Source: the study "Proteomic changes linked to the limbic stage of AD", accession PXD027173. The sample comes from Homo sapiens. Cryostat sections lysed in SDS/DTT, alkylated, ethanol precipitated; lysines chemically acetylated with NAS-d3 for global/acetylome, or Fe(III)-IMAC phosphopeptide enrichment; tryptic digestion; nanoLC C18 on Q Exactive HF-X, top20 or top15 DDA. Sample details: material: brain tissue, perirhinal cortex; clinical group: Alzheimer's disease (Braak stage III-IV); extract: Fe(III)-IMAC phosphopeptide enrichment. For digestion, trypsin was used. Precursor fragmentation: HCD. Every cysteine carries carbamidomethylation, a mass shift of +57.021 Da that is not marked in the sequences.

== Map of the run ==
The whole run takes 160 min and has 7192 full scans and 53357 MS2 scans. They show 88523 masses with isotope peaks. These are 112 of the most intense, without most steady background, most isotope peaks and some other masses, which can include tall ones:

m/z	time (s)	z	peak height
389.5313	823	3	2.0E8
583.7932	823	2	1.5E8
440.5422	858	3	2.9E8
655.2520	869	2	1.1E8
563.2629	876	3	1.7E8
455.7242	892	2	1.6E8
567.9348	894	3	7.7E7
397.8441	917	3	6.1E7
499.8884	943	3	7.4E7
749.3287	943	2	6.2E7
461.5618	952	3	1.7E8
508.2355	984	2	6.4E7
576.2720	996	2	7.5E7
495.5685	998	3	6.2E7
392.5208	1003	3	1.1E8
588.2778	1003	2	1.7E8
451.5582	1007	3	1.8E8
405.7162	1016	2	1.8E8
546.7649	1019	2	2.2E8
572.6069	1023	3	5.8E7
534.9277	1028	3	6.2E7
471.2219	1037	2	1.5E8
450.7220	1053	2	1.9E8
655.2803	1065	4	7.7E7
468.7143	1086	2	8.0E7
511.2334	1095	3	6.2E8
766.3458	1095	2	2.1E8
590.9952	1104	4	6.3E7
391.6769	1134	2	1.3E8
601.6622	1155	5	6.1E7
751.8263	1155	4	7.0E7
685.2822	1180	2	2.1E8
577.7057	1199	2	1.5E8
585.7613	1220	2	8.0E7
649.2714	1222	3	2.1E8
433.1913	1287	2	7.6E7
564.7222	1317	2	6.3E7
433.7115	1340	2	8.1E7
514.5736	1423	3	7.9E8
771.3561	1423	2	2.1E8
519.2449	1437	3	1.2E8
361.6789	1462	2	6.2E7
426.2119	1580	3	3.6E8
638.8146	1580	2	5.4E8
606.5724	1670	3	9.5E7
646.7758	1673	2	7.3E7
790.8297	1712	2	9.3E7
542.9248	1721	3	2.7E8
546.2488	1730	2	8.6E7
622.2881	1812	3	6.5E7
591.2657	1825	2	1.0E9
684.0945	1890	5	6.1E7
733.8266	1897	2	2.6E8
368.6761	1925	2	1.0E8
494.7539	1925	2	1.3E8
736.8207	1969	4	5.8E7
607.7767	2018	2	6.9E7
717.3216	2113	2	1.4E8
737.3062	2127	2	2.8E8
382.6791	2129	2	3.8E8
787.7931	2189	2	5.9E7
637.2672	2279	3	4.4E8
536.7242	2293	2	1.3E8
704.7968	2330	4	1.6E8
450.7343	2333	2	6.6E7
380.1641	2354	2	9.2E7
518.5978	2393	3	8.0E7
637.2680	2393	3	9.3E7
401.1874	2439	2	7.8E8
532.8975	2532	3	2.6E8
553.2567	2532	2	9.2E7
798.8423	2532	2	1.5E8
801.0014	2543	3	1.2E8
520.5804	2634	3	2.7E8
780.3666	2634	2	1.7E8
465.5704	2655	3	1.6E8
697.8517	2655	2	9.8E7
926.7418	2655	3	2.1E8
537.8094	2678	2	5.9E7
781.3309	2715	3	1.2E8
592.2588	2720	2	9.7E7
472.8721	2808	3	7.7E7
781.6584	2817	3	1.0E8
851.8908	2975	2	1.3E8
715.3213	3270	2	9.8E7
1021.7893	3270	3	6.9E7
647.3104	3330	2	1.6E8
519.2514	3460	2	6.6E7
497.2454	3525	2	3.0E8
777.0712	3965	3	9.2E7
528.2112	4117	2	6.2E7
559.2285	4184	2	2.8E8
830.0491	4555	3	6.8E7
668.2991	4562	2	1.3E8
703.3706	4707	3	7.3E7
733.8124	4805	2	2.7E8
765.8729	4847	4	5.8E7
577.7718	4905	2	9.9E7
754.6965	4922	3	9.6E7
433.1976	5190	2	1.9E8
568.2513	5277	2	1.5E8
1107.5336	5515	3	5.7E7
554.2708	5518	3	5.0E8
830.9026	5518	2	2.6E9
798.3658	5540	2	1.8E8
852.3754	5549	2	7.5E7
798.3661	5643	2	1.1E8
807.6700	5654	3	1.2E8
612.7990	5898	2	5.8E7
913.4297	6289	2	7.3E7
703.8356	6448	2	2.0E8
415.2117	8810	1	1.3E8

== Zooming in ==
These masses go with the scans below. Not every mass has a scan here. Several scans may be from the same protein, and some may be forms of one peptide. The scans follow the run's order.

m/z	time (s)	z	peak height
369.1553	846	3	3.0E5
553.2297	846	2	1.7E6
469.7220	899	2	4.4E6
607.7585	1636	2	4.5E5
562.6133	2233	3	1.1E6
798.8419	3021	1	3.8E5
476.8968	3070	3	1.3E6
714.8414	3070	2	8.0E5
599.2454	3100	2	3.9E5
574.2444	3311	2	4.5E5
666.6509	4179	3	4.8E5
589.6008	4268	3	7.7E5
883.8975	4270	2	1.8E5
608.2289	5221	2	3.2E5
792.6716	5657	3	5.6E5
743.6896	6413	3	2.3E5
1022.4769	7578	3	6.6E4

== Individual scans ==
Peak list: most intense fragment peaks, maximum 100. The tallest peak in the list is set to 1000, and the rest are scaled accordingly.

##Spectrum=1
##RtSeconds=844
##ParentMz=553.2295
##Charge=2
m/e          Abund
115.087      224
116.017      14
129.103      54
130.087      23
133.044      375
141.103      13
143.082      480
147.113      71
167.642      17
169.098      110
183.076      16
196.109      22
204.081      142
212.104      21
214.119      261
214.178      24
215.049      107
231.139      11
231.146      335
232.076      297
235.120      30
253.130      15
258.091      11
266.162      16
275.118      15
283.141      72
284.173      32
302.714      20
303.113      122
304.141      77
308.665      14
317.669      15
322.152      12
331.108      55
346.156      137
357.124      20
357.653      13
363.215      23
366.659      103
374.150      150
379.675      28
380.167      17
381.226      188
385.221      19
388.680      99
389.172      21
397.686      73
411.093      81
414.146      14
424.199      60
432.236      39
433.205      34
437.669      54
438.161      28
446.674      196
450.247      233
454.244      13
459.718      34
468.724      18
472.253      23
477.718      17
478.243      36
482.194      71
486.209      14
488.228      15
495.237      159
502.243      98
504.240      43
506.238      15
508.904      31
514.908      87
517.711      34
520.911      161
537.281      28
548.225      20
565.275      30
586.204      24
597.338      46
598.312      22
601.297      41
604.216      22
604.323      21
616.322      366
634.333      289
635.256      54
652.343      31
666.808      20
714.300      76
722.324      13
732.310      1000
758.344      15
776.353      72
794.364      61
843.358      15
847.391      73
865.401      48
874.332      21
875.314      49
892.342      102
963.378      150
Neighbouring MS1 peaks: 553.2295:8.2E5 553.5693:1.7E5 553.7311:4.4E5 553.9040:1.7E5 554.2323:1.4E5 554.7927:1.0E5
Labelled peaks: 115.087 is a2 | 129.103 is y1-H2O | 130.087 is y1-NH3 | 133.044 is immonium C(cam) | 143.082 is b2 | 147.113 is y1 | 196.109 is b3-H2O | 204.081 is internal AC-CO | 214.119 is b3 | 232.076 is internal AC | 235.120 is internal PH | 258.091 is internal CP | 266.162 is y2-H2O | 284.173 is y2 | 303.113 is internal AAC | 317.669 is y6-H3PO4++ | 346.156 is a4 | 357.653 is y6-H2O++ | 363.215 is y3-H2O | 366.659 is y6++ | 374.150 is b4 | 381.226 is y3 | 397.686 is y7-H3PO4++ | 433.205 is y8-H3PO4++ | 437.669 is y7-H2O++ | 438.161 is y7-NH3++ | 446.674 is y7++ | 450.247 is y4-H3PO4 | 468.724 is y9-H3PO4++ | 482.194 is y8++ | 504.240 is precursor-H3PO4++ | 517.711 is y9++ | 537.281 is y5-H3PO4 | 548.225 is y4 | 586.204 is internal PSS(ph)PH | 634.333 is y6-H3PO4 | 635.256 is y5 | 714.300 is y6-H2O | 732.310 is y6 | 794.364 is y7-H3PO4 | 865.401 is y8-H3PO4 | 874.332 is y7-H2O | 875.314 is y7-NH3 | 892.342 is y7 | 963.378 is y8
Putative IDs:
1) AAACPSS(ph)PHK [near certain, 99%]

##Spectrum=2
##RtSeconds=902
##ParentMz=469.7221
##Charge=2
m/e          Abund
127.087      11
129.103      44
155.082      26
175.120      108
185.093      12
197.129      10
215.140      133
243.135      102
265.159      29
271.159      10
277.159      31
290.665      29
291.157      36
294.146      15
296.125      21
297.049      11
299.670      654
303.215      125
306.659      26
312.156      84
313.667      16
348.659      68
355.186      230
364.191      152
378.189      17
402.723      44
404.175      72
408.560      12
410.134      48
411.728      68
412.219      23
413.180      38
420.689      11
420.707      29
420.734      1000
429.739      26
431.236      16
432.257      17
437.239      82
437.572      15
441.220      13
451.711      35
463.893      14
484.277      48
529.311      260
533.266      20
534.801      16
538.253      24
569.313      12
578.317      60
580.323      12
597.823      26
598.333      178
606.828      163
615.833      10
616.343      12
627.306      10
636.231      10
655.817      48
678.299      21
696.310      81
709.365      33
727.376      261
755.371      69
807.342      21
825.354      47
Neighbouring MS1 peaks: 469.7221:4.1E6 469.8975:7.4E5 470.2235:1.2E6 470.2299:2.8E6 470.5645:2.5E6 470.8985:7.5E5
Labelled peaks: 175.120 is y1 | 215.140 is a2 | 243.135 is b2 | 265.159 is y4++ | 297.049 is internal ES(ph) | 299.670 is y5-H3PO4++ | 303.215 is y2 | 312.156 is b3-H3PO4 | 348.659 is y5++ | 364.191 is y6-H3PO4++ | 404.175 is y6-H2O++ | 410.134 is b3 | 413.180 is y6++ | 420.734 is precursor-H3PO4++ | 432.257 is y3 | 529.311 is y4 | 538.253 is b5-H3PO4 | 598.333 is y5-H3PO4 | 636.231 is b5 | 678.299 is y5-H2O | 696.310 is y5 | 727.376 is y6-H3PO4 | 807.342 is y6-H2O | 825.354 is y6
Putative IDs:
1) IES(ph)PEKR [near certain, 99%]

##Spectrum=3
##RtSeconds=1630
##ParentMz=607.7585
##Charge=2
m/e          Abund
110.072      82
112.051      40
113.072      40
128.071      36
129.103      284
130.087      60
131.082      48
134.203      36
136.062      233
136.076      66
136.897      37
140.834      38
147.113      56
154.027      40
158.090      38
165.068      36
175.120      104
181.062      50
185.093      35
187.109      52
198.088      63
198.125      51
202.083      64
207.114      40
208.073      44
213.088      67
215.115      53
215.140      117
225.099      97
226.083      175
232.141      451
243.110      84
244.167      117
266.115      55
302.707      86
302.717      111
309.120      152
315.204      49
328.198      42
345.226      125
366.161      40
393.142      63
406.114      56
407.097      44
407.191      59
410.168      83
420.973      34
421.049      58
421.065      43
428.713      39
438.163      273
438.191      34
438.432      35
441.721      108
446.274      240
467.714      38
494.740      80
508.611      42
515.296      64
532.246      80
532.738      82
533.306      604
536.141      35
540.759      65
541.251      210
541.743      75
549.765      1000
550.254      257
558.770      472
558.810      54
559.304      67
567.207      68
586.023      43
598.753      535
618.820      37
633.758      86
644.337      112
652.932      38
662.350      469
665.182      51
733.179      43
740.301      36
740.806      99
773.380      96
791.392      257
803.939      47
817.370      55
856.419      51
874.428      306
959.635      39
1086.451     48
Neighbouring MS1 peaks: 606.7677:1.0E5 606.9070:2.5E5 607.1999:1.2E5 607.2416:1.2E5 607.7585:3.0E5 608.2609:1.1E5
Labelled peaks: 175.120 is y1 | 215.115 is a2 | 215.140 is internal TI | 225.099 is b2-H2O | 226.083 is b2-NH3 | 232.141 is y2 | 243.110 is b2 | 328.198 is y3-NH3 | 345.226 is y3 | 406.114 is b3-H2O | 407.097 is b3-NH3 | 446.274 is y4 | 494.740 is y9-H3PO4++ | 515.296 is y5-H2O | 533.306 is y5 | 536.141 is b4-NH3 | 558.770 is precursor-H3PO4++ | 598.753 is precursor-H2O++ | 644.337 is y6-H2O | 662.350 is y6 | 665.182 is b5-NH3 | 773.380 is y7-H2O | 791.392 is y7 | 874.428 is y8-H3PO4 | 1086.451 is y9
Putative IDs:
1) QNT(ph)EESTIGR [near certain, 99%]

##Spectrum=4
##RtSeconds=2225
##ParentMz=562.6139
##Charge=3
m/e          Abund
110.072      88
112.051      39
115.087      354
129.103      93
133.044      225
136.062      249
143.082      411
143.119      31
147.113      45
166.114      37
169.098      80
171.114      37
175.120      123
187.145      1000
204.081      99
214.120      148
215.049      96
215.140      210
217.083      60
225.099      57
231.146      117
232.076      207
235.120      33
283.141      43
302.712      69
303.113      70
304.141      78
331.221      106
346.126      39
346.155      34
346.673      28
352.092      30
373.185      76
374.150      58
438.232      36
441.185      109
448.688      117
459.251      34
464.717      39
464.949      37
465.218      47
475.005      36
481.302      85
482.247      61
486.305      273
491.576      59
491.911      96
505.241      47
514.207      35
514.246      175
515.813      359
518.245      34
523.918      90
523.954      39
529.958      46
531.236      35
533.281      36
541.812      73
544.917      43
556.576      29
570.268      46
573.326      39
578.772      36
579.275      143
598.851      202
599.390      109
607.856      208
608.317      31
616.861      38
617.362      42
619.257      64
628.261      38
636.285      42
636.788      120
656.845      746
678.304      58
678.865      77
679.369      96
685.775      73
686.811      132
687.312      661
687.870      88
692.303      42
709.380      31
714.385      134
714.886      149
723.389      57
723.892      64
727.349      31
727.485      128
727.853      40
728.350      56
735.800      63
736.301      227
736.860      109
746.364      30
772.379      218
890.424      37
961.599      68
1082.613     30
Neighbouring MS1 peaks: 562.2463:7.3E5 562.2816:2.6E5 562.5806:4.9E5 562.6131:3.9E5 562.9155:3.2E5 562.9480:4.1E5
Relative to scan 1, this peptide measures about 580.38 Da heavier. Recurring here: that scan's b2, b3 and b4. Shifted by that mass, divided by the ion's charge: scan 1's y1 to 727.485 (y6 here), y3 to 961.599 (y8 here), y6++ to 656.845 (y11++ here), y7++ to 736.860 (y12++ here), y8++ to 772.379 (y13++ here).
Labelled peaks: 110.072 is immonium H | 115.087 is a2 | 133.044 is immonium C(cam) | 143.082 is b2 | 175.120 is y1 | 214.120 is b3 | 303.113 is internal AAC | 346.155 is a4 | 352.092 is internal PSS(ph) | 374.150 is b4 | 481.302 is y8++ | 486.305 is y4 | 491.576 is y12+++ | 491.911 is y12+++ isotope | 515.813 is y9-H3PO4++ | 529.958 is precursor-H3PO4+++ | 599.390 is y5 | 607.856 is y11-H3PO4++ | 608.317 is y10++ | 656.845 is y11++ | 687.870 is y12-H3PO4++ | 723.389 is y13-H3PO4++ | 723.892 is y13-H3PO4++ isotope | 727.485 is y6 | 727.853 is y12-H2O++ | 728.350 is y12-NH3++ | 736.860 is y12++ | 772.379 is y13++ | 961.599 is y8
Putative IDs:
1) AAACPSS(ph)PHKIPLTR [near certain, 98%]

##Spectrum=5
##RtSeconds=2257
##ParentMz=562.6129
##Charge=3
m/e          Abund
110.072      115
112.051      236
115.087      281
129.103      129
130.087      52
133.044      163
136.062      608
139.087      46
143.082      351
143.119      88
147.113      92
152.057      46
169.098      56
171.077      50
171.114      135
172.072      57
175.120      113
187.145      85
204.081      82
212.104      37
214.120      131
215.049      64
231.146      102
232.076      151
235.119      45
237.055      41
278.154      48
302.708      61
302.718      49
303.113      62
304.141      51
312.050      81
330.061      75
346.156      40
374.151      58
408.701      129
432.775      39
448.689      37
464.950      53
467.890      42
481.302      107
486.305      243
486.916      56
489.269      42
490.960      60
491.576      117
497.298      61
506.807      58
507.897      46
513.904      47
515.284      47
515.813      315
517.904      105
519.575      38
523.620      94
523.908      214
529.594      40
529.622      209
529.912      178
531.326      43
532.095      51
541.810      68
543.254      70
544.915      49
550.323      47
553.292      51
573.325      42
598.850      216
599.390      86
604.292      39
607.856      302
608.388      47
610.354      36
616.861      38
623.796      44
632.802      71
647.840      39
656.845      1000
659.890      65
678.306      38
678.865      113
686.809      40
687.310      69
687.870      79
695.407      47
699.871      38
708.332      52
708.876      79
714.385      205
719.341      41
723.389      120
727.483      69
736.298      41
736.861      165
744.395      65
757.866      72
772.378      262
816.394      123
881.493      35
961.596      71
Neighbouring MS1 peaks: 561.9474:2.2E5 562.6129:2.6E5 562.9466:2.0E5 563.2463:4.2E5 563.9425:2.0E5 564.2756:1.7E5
The same precursor as scan 4. Recurring here: scan 4's y5, y6, y8, y8++, y11++, y12++, y12+++ and y13++.
Labelled peaks: 110.072 is immonium H | 115.087 is a2 | 133.044 is immonium C(cam) | 143.082 is b2 | 175.120 is y1 | 214.120 is b3 | 303.113 is internal AAC | 346.156 is a4 | 374.151 is b4 | 432.775 is y7++ | 481.302 is y8++ | 486.305 is y4 | 491.576 is y12+++ | 515.813 is y9-H3PO4++ | 599.390 is y5 | 607.856 is y11-H3PO4++ | 647.840 is y11-H2O++ | 656.845 is y11++ | 687.870 is y12-H3PO4++ | 723.389 is y13-H3PO4++ | 727.483 is y6 | 736.861 is y12++ | 772.378 is y13++ | 961.596 is y8
Putative IDs:
1) AAACPSS(ph)PHKIPLTR [near certain, 98%]

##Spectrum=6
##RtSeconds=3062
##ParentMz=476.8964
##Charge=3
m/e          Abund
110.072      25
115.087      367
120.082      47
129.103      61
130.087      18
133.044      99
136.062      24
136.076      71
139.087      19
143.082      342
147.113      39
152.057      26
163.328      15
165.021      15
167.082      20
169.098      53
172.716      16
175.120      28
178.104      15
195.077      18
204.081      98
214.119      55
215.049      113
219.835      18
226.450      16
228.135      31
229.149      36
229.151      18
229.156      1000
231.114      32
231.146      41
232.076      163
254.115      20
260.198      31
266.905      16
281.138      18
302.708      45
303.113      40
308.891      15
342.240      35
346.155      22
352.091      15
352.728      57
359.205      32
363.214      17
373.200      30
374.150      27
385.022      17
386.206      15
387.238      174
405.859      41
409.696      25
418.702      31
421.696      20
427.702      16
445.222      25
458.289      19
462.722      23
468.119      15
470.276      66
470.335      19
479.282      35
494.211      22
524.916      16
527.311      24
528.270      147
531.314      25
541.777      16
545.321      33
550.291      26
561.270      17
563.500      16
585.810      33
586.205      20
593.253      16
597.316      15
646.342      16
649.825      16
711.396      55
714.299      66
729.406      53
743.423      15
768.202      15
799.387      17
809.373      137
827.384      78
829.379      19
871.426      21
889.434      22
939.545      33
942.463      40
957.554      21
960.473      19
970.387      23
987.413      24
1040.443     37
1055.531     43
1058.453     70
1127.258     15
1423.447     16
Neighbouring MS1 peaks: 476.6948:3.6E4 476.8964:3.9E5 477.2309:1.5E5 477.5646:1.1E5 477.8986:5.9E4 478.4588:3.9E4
Compared with scan 5, this peptide measures about 257.15 Da lighter. Shared peaks include scan 5's b2, b3 and b4. Shifted by that mass, divided by the ion's charge: that scan's y4 to 229.156 (y2 here), y5 to 342.240 (y3 here), y6 to 470.335 (y4 here), y8++ to 352.728 (y6++ here), y11++ to 528.270 (y9++ here).
Labelled peaks: 110.072 is immonium H | 115.087 is a2 | 133.044 is immonium C(cam) | 143.082 is b2 | 204.081 is internal AC-CO | 214.119 is b3 | 229.156 is y2 | 232.076 is internal AC | 303.113 is internal AAC | 342.240 is y3 | 346.155 is a4 | 352.091 is internal PSS(ph) | 352.728 is y6++ | 363.214 is internal PHK | 374.150 is b4 | 387.238 is y7-H3PO4++ | 405.859 is y10+++ | 470.335 is y4 | 479.282 is y9-H3PO4++ | 528.270 is y9++ | 586.205 is internal PSS(ph)PH | 714.299 is internal PSS(ph)PHK | 957.554 is y9-H3PO4 | 1055.531 is y9
Putative IDs:
1) AAACPSS(ph)PHKIPL [near certain, 98%]

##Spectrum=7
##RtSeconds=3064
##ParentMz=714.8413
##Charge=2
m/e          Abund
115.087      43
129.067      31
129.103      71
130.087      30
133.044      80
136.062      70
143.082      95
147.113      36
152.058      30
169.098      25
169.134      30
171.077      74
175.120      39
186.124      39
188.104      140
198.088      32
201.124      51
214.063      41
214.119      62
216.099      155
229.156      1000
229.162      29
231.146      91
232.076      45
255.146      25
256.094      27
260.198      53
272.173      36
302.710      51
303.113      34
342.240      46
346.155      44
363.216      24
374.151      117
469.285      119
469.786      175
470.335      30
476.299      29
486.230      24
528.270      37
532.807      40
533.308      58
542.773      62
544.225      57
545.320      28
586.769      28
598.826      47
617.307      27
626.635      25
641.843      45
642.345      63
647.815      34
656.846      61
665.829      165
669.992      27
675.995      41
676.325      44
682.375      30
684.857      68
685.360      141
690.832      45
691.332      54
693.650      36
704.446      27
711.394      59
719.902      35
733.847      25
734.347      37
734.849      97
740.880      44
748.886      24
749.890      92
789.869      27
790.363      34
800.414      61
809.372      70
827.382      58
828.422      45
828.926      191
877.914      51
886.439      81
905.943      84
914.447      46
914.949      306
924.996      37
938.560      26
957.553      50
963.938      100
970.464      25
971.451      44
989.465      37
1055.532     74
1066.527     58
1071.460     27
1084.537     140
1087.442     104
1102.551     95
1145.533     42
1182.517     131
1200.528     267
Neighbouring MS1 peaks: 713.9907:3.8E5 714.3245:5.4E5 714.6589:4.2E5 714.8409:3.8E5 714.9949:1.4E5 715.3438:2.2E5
Same neutral mass as scan 6, at another charge and at about the same time. Recurring here: scan 6's b2, b3, b4, y2, y3, y4, y9 and y9++.
Labelled peaks: 115.087 is a2 | 133.044 is immonium C(cam) | 143.082 is b2 | 186.124 is a3 | 214.119 is b3 | 229.156 is y2 | 303.113 is internal AAC | 342.240 is y3 | 346.155 is a4 | 363.216 is internal PHK | 374.151 is b4 | 470.335 is y4 | 476.299 is internal PHKI | 528.270 is y9++ | 544.225 is b10++ | 704.446 is y6 | 957.553 is y9-H3PO4 | 989.465 is b10-H3PO4 | 1055.532 is y9 | 1087.442 is b10 | 1102.551 is b11-H3PO4 | 1182.517 is b11-H2O | 1200.528 is b11
Putative IDs:
1) AAACPSS(ph)PHKIPL [likely, 80%]
2) AAACPS(ph)SPHKIPL [long shot, 20%]

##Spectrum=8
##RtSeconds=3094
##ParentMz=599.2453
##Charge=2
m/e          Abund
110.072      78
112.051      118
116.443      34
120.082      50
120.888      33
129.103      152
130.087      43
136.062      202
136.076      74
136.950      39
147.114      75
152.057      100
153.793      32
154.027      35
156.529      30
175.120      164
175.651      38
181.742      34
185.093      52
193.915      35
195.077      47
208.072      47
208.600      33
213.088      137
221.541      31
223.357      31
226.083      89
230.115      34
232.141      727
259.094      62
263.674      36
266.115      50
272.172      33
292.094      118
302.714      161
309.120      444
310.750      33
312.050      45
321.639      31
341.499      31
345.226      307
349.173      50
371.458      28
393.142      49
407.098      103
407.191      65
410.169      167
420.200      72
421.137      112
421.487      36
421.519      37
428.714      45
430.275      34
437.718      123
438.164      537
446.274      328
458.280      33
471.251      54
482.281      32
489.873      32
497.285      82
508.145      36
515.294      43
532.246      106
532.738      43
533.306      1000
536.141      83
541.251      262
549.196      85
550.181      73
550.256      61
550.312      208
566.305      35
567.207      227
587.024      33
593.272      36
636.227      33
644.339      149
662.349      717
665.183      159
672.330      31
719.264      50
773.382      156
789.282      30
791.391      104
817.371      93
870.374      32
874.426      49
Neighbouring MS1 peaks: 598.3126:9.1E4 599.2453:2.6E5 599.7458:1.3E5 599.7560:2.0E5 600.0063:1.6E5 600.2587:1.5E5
Compared with scan 3, this peptide measures about 17.03 Da lighter. The peaks in common include scan 3's y1, y2, y3, y4, y5, y6 and y7. Shifted by that mass: that scan's b2 to 226.083.
Labelled peaks: 175.120 is y1 | 208.072 is b2-H2O | 226.083 is b2 | 232.141 is y2 | 259.094 is internal EE | 309.120 is b3-H3PO4 | 345.226 is y3 | 407.098 is b3 | 437.718 is y8-H3PO4++ | 438.164 is b4-H3PO4 | 446.274 is y4 | 508.145 is a4 | 515.294 is y5-H2O | 533.306 is y5 | 536.141 is b4 | 550.256 is precursor-H3PO4++ | 567.207 is b5-H3PO4 | 644.339 is y6-H2O | 662.349 is y6 | 665.183 is b5 | 773.382 is y7-H2O | 791.391 is y7 | 874.426 is y8-H3PO4
Putative IDs:
1) (pyro)-QNT(ph)EESTIGR [near certain, 99%]

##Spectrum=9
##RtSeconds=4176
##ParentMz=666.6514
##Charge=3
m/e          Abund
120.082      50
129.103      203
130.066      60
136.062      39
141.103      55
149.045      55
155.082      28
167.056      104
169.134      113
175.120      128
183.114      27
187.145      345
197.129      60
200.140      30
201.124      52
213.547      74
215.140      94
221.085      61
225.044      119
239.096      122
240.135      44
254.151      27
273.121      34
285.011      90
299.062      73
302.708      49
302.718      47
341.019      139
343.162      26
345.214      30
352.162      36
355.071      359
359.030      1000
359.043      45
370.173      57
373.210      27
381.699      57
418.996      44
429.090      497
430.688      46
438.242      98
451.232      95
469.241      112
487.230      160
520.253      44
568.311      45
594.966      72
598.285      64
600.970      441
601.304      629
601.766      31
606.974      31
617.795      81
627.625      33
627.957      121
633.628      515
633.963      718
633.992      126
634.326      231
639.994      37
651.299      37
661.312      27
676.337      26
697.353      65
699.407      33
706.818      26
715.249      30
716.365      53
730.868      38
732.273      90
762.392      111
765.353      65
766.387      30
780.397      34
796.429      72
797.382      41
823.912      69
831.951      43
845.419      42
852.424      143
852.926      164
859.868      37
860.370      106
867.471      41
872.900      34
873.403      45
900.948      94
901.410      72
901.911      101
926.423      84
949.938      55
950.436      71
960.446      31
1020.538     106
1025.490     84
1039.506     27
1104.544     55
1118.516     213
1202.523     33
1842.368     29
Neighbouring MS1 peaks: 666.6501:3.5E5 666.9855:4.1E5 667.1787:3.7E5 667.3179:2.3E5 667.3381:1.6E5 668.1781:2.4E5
Labelled peaks: 120.082 is immonium F | 169.134 is a2 | 175.120 is y1 | 197.129 is b2 | 254.151 is b3 | 273.121 is internal GSQ | 343.162 is internal EVN | 370.173 is internal PGSQ | 381.699 is y6-H3PO4++ | 430.688 is y6++ | 438.242 is y7-H3PO4++ | 451.232 is y3 | 469.241 is b5 | 487.230 is y7++ | 520.253 is y4-H3PO4 | 568.311 is b6 | 598.285 is internal PGSQVE | 601.766 is y9++ | 633.628 is y16+++ | 633.963 is y16+++ isotope | 633.992 is precursor-H3PO4+++ | 634.326 is precursor-H3PO4+++ isotope | 651.299 is y10++ | 697.353 is b7 | 706.818 is y11-H2O++ | 715.249 is y5-NH3 | 716.365 is y12-H3PO4++ | 732.273 is y5 | 762.392 is y6-H3PO4 | 765.353 is y12++ | 780.397 is y13-H3PO4++ | 796.429 is b8 | 823.912 is y14-H3PO4++ | 852.424 is y15-H3PO4++ | 852.926 is y15-H3PO4++ isotope | 860.370 is y6 | 872.900 is y14++ | 873.403 is y14++ isotope | 900.948 is y16-H3PO4++ | 901.410 is y15++ | 901.911 is y15++ isotope | 949.938 is y16++ | 950.436 is y16++ isotope | 1025.490 is b10 | 1104.544 is y9-H3PO4 | 1202.523 is y9
Putative IDs:
1) VPGSQVEVNDIKNS(ph)FER [near certain, 99%]

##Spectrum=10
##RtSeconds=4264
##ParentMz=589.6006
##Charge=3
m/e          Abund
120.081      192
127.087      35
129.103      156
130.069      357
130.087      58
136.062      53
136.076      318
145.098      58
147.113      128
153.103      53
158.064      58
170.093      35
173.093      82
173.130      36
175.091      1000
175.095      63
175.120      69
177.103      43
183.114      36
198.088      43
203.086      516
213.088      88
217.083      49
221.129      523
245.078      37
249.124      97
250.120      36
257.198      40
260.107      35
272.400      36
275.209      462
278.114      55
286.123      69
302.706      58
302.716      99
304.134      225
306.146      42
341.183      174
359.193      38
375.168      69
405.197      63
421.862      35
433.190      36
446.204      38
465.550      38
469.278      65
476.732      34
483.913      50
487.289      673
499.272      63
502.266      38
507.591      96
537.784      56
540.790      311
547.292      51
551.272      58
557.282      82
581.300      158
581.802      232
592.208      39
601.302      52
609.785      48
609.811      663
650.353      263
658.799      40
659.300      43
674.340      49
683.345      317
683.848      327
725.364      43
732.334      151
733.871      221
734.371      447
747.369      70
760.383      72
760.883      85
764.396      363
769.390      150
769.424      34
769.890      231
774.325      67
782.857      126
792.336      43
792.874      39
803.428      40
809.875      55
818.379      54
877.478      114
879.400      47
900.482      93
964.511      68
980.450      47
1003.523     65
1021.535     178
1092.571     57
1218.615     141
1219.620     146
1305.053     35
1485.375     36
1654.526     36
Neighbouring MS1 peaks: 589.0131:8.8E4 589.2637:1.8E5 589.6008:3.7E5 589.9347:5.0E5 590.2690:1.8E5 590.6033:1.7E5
Labelled peaks: 120.081 is immonium F | 129.103 is y1-H2O | 130.087 is y1-NH3 | 136.076 is immonium Y | 145.098 is internal AT-CO | 147.113 is y1 | 173.093 is internal AT | 175.091 is a2 | 203.086 is b2 | 213.088 is internal PD | 221.129 is internal TF-CO | 249.124 is internal TF | 250.120 is internal NY-CO | 257.198 is y2-H2O | 275.209 is y2 | 278.114 is internal NY | 286.123 is b3-H2O | 304.134 is b3 | 306.146 is internal TFG | 341.183 is internal PDK | 375.168 is internal NYP | 433.190 is b4-H2O | 469.278 is y4-H2O | 487.289 is y4 | 502.266 is y9-H2O++ | 537.784 is y10-H2O++ | 581.300 is y11-H3PO4++ | 609.811 is y12-H3PO4++ | 650.353 is y5 | 658.799 is y12++ | 659.300 is y12++ isotope | 683.345 is y13-H3PO4++ | 683.848 is y13-H3PO4++ isotope | 732.334 is y13++ | 733.871 is y14-H3PO4++ | 747.369 is y6-NH3 | 764.396 is y6 | 769.390 is y15-H3PO4++ | 769.890 is y15-H3PO4++ isotope | 782.857 is y14++ | 792.336 is b9-H3PO4 | 818.379 is y15++ | 877.478 is y7 | 964.511 is y8 | 1003.523 is y9-H2O | 1021.535 is y9 | 1092.571 is y10 | 1218.615 is y12-H3PO4 | 1219.620 is y12-H3PO4 isotope
Putative IDs:
1) MATFGS(ph)AGSINYPDKK [near certain, 99%]

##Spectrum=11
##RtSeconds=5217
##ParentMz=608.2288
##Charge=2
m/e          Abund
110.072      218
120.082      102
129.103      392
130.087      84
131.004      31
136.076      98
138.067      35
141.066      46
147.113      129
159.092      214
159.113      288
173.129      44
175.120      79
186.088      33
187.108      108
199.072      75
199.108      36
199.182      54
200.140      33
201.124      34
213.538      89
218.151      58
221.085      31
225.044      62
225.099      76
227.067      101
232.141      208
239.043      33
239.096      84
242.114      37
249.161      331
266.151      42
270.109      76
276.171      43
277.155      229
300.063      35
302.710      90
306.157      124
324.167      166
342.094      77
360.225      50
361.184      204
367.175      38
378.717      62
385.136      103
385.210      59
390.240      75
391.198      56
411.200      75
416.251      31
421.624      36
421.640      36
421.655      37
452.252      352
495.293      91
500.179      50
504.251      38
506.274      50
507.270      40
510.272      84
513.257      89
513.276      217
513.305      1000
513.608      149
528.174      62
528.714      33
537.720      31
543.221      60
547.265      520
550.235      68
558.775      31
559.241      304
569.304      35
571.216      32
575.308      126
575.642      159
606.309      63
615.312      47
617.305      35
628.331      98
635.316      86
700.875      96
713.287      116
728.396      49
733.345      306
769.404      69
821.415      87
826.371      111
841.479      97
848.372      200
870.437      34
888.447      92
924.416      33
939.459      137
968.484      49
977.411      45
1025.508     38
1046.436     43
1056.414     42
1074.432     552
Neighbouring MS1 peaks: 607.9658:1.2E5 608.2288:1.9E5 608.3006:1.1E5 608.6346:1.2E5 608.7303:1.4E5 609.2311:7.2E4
Labelled peaks: 141.066 is b2-H3PO4 | 159.092 is immonium W | 175.120 is y1 | 232.141 is y2 | 239.043 is b2 | 270.109 is b3-H3PO4 | 361.184 is y3 | 367.175 is y5++ | 385.136 is b4-H3PO4 | 547.265 is y4 | 559.241 is precursor-H3PO4++ | 571.216 is b5-H3PO4 | 733.345 is y5 | 848.372 is y6 | 977.411 is y7 | 1046.436 is y8-H3PO4
Putative IDs:
1) AS(ph)EDWWEGR [near certain, 99%]

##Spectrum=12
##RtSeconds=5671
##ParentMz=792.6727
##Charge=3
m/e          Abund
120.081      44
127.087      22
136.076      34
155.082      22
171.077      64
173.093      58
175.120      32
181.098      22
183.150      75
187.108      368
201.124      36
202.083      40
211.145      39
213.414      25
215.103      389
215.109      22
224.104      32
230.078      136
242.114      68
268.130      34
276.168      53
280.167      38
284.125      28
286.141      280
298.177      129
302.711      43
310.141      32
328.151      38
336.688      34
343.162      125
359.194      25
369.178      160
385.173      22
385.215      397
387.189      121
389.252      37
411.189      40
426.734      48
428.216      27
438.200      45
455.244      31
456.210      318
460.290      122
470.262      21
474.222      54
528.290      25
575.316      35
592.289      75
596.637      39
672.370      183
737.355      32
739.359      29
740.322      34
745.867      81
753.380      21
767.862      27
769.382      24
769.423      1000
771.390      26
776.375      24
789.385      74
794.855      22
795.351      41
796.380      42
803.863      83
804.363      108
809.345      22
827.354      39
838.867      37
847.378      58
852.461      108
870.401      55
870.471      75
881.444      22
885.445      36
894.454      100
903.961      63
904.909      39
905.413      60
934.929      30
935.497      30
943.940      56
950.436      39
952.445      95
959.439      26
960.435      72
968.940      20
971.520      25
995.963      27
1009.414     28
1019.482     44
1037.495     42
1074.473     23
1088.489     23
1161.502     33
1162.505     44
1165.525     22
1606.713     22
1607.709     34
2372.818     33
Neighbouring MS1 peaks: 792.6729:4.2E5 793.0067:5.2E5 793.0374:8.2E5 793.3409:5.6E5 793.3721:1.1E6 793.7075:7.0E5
Labelled peaks: 120.081 is immonium F | 136.076 is immonium Y | 175.120 is y1 | 202.083 is a2 | 230.078 is b2 | 343.162 is b3 | 528.290 is y6-CH4SO | 592.289 is y6 | 739.359 is y7 | 796.380 is y8 | 950.436 is b18-H3PO4++ | 959.439 is y9 | 1074.473 is y10 | 1161.502 is y11 | 1162.505 is y11 isotope
Putative IDs:
1) NDLQS(ph)PTEHISDYGFGGVM(ox)GR [likely, 80%]

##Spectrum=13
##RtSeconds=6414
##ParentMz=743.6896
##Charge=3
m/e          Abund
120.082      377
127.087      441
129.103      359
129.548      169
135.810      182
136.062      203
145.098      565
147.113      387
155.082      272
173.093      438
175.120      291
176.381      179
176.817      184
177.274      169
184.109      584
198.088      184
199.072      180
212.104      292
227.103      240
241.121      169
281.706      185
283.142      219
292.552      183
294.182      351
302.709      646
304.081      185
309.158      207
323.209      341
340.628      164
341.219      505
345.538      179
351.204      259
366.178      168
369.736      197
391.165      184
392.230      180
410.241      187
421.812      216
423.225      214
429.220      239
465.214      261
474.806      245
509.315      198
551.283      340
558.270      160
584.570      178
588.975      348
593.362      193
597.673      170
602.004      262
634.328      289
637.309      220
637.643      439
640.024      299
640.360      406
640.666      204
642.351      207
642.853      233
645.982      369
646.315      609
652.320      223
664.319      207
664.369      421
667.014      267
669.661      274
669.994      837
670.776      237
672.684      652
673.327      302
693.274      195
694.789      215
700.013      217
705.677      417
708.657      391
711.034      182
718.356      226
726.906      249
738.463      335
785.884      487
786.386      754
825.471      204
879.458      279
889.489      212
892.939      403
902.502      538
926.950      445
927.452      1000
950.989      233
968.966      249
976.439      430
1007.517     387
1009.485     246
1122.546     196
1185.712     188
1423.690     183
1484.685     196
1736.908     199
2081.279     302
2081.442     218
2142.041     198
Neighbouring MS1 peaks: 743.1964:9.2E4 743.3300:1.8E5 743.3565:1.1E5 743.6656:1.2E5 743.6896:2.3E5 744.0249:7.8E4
Labelled peaks: 175.120 is y1 | 184.109 is a2 | 212.104 is b2 | 309.158 is b3 | 366.178 is b4 | 369.736 is y6++ | 474.806 is y8++ | 509.315 is y9-H3PO4++ | 593.362 is y11-H3PO4++ | 642.351 is y11++ | 642.853 is y11++ isotope | 718.356 is b8-H3PO4 | 738.463 is y6 | 1185.712 is y11-H3PO4
Putative IDs:
1) NPPGPVS(ph)SEPAS(ph)PLHTIVIR selected as M+1 [toss-up, 45%]
2) NPPGPVSS(ph)EPAS(ph)PLHTIVIR selected as M+1 [toss-up, 40%]

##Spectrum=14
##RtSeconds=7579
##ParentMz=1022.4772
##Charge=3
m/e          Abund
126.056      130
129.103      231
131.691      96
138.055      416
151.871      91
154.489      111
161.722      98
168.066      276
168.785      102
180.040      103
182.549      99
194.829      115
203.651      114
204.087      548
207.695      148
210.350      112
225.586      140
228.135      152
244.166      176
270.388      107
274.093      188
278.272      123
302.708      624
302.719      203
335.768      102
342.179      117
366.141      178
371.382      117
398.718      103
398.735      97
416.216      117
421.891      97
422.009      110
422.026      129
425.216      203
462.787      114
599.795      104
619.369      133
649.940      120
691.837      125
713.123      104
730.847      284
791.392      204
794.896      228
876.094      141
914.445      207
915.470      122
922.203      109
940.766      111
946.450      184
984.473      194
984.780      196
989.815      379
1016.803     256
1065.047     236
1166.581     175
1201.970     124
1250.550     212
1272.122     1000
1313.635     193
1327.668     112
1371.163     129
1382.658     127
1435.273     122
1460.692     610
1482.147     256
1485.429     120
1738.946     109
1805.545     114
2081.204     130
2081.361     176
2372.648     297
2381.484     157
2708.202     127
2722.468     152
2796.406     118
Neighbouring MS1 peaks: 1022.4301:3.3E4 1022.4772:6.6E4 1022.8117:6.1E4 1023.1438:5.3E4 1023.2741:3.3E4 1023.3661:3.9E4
Labelled peaks: 228.135 is b2 | 342.179 is b3 | 425.216 is b4-H3PO4 | 730.847 is y14++ | 791.392 is y7 | 794.896 is y15++ | 915.470 is y17++ | 984.780 is y26+++ | 989.815 is precursor-H3PO4+++ | 1016.803 is precursor-NH3+++ | 1065.047 is y19++ | 1250.550 is y12 | 1272.122 is y23++ | 1313.635 is y24-H3PO4++ | 1460.692 is y14
Putative IDs:
1) LNNT(ph)PDSDWLQLKPLAGTDDSVVSEDR [very likely, 90%]

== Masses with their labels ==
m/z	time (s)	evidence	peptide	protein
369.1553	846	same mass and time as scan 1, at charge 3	AAACPSS(ph)PHK	SRGAP3
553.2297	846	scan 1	AAACPSS(ph)PHK	SRGAP3
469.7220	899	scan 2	IES(ph)PEKR	SRGAP3
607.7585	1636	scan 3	QNT(ph)EESTIGR	SLC39A10
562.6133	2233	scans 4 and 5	AAACPSS(ph)PHKIPLTR	SRGAP3
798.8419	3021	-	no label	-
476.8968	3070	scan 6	AAACPSS(ph)PHKIPL	SRGAP3
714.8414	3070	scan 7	AAACPSS(ph)PHKIPL (site uncertain)	SRGAP3
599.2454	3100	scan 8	(pyro)-QNT(ph)EESTIGR	SLC39A10
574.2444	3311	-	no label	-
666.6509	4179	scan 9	VPGSQVEVNDIKNS(ph)FER	SRGAP3
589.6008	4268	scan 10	MATFGS(ph)AGSINYPDKK	SRGAP3
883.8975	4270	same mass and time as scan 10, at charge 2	MATFGS(ph)AGSINYPDKK	SRGAP3
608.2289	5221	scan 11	AS(ph)EDWWEGR	SRGAP3 (or a close relative)
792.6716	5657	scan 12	NDLQS(ph)PTEHISDYGFGGVM(ox)GR (uncertain)	SRGAP3, if the peptide is right
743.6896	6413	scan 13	NPPGPVS(ph)SEPAS(ph)PLHTIVIR selected as M+1 (site uncertain)	SRGAP3
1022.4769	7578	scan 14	LNNT(ph)PDSDWLQLKPLAGTDDSVVSEDR	SLC39A10

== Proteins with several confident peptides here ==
- Scans 1, 2, 4, 5, 6, 7, 9, 10, 11 and 13: 8 peptides of SLIT-ROBO Rho GTPase-activating protein 3 (SRGAP3, O43295). These scans cover residues 543-559, 777-785, 889-903, 906-912, 914-929 and 1000-1019 of its 1099 residues. 1 of the peptides could also come from a close relative. Scan 12 may belong here too.
- Scans 3, 8 and 14: 2 peptides of Zinc transporter ZIP10 (SLC39A10, Q9ULF5). These scans cover residues 534-543 and 550-576 of its 831 residues.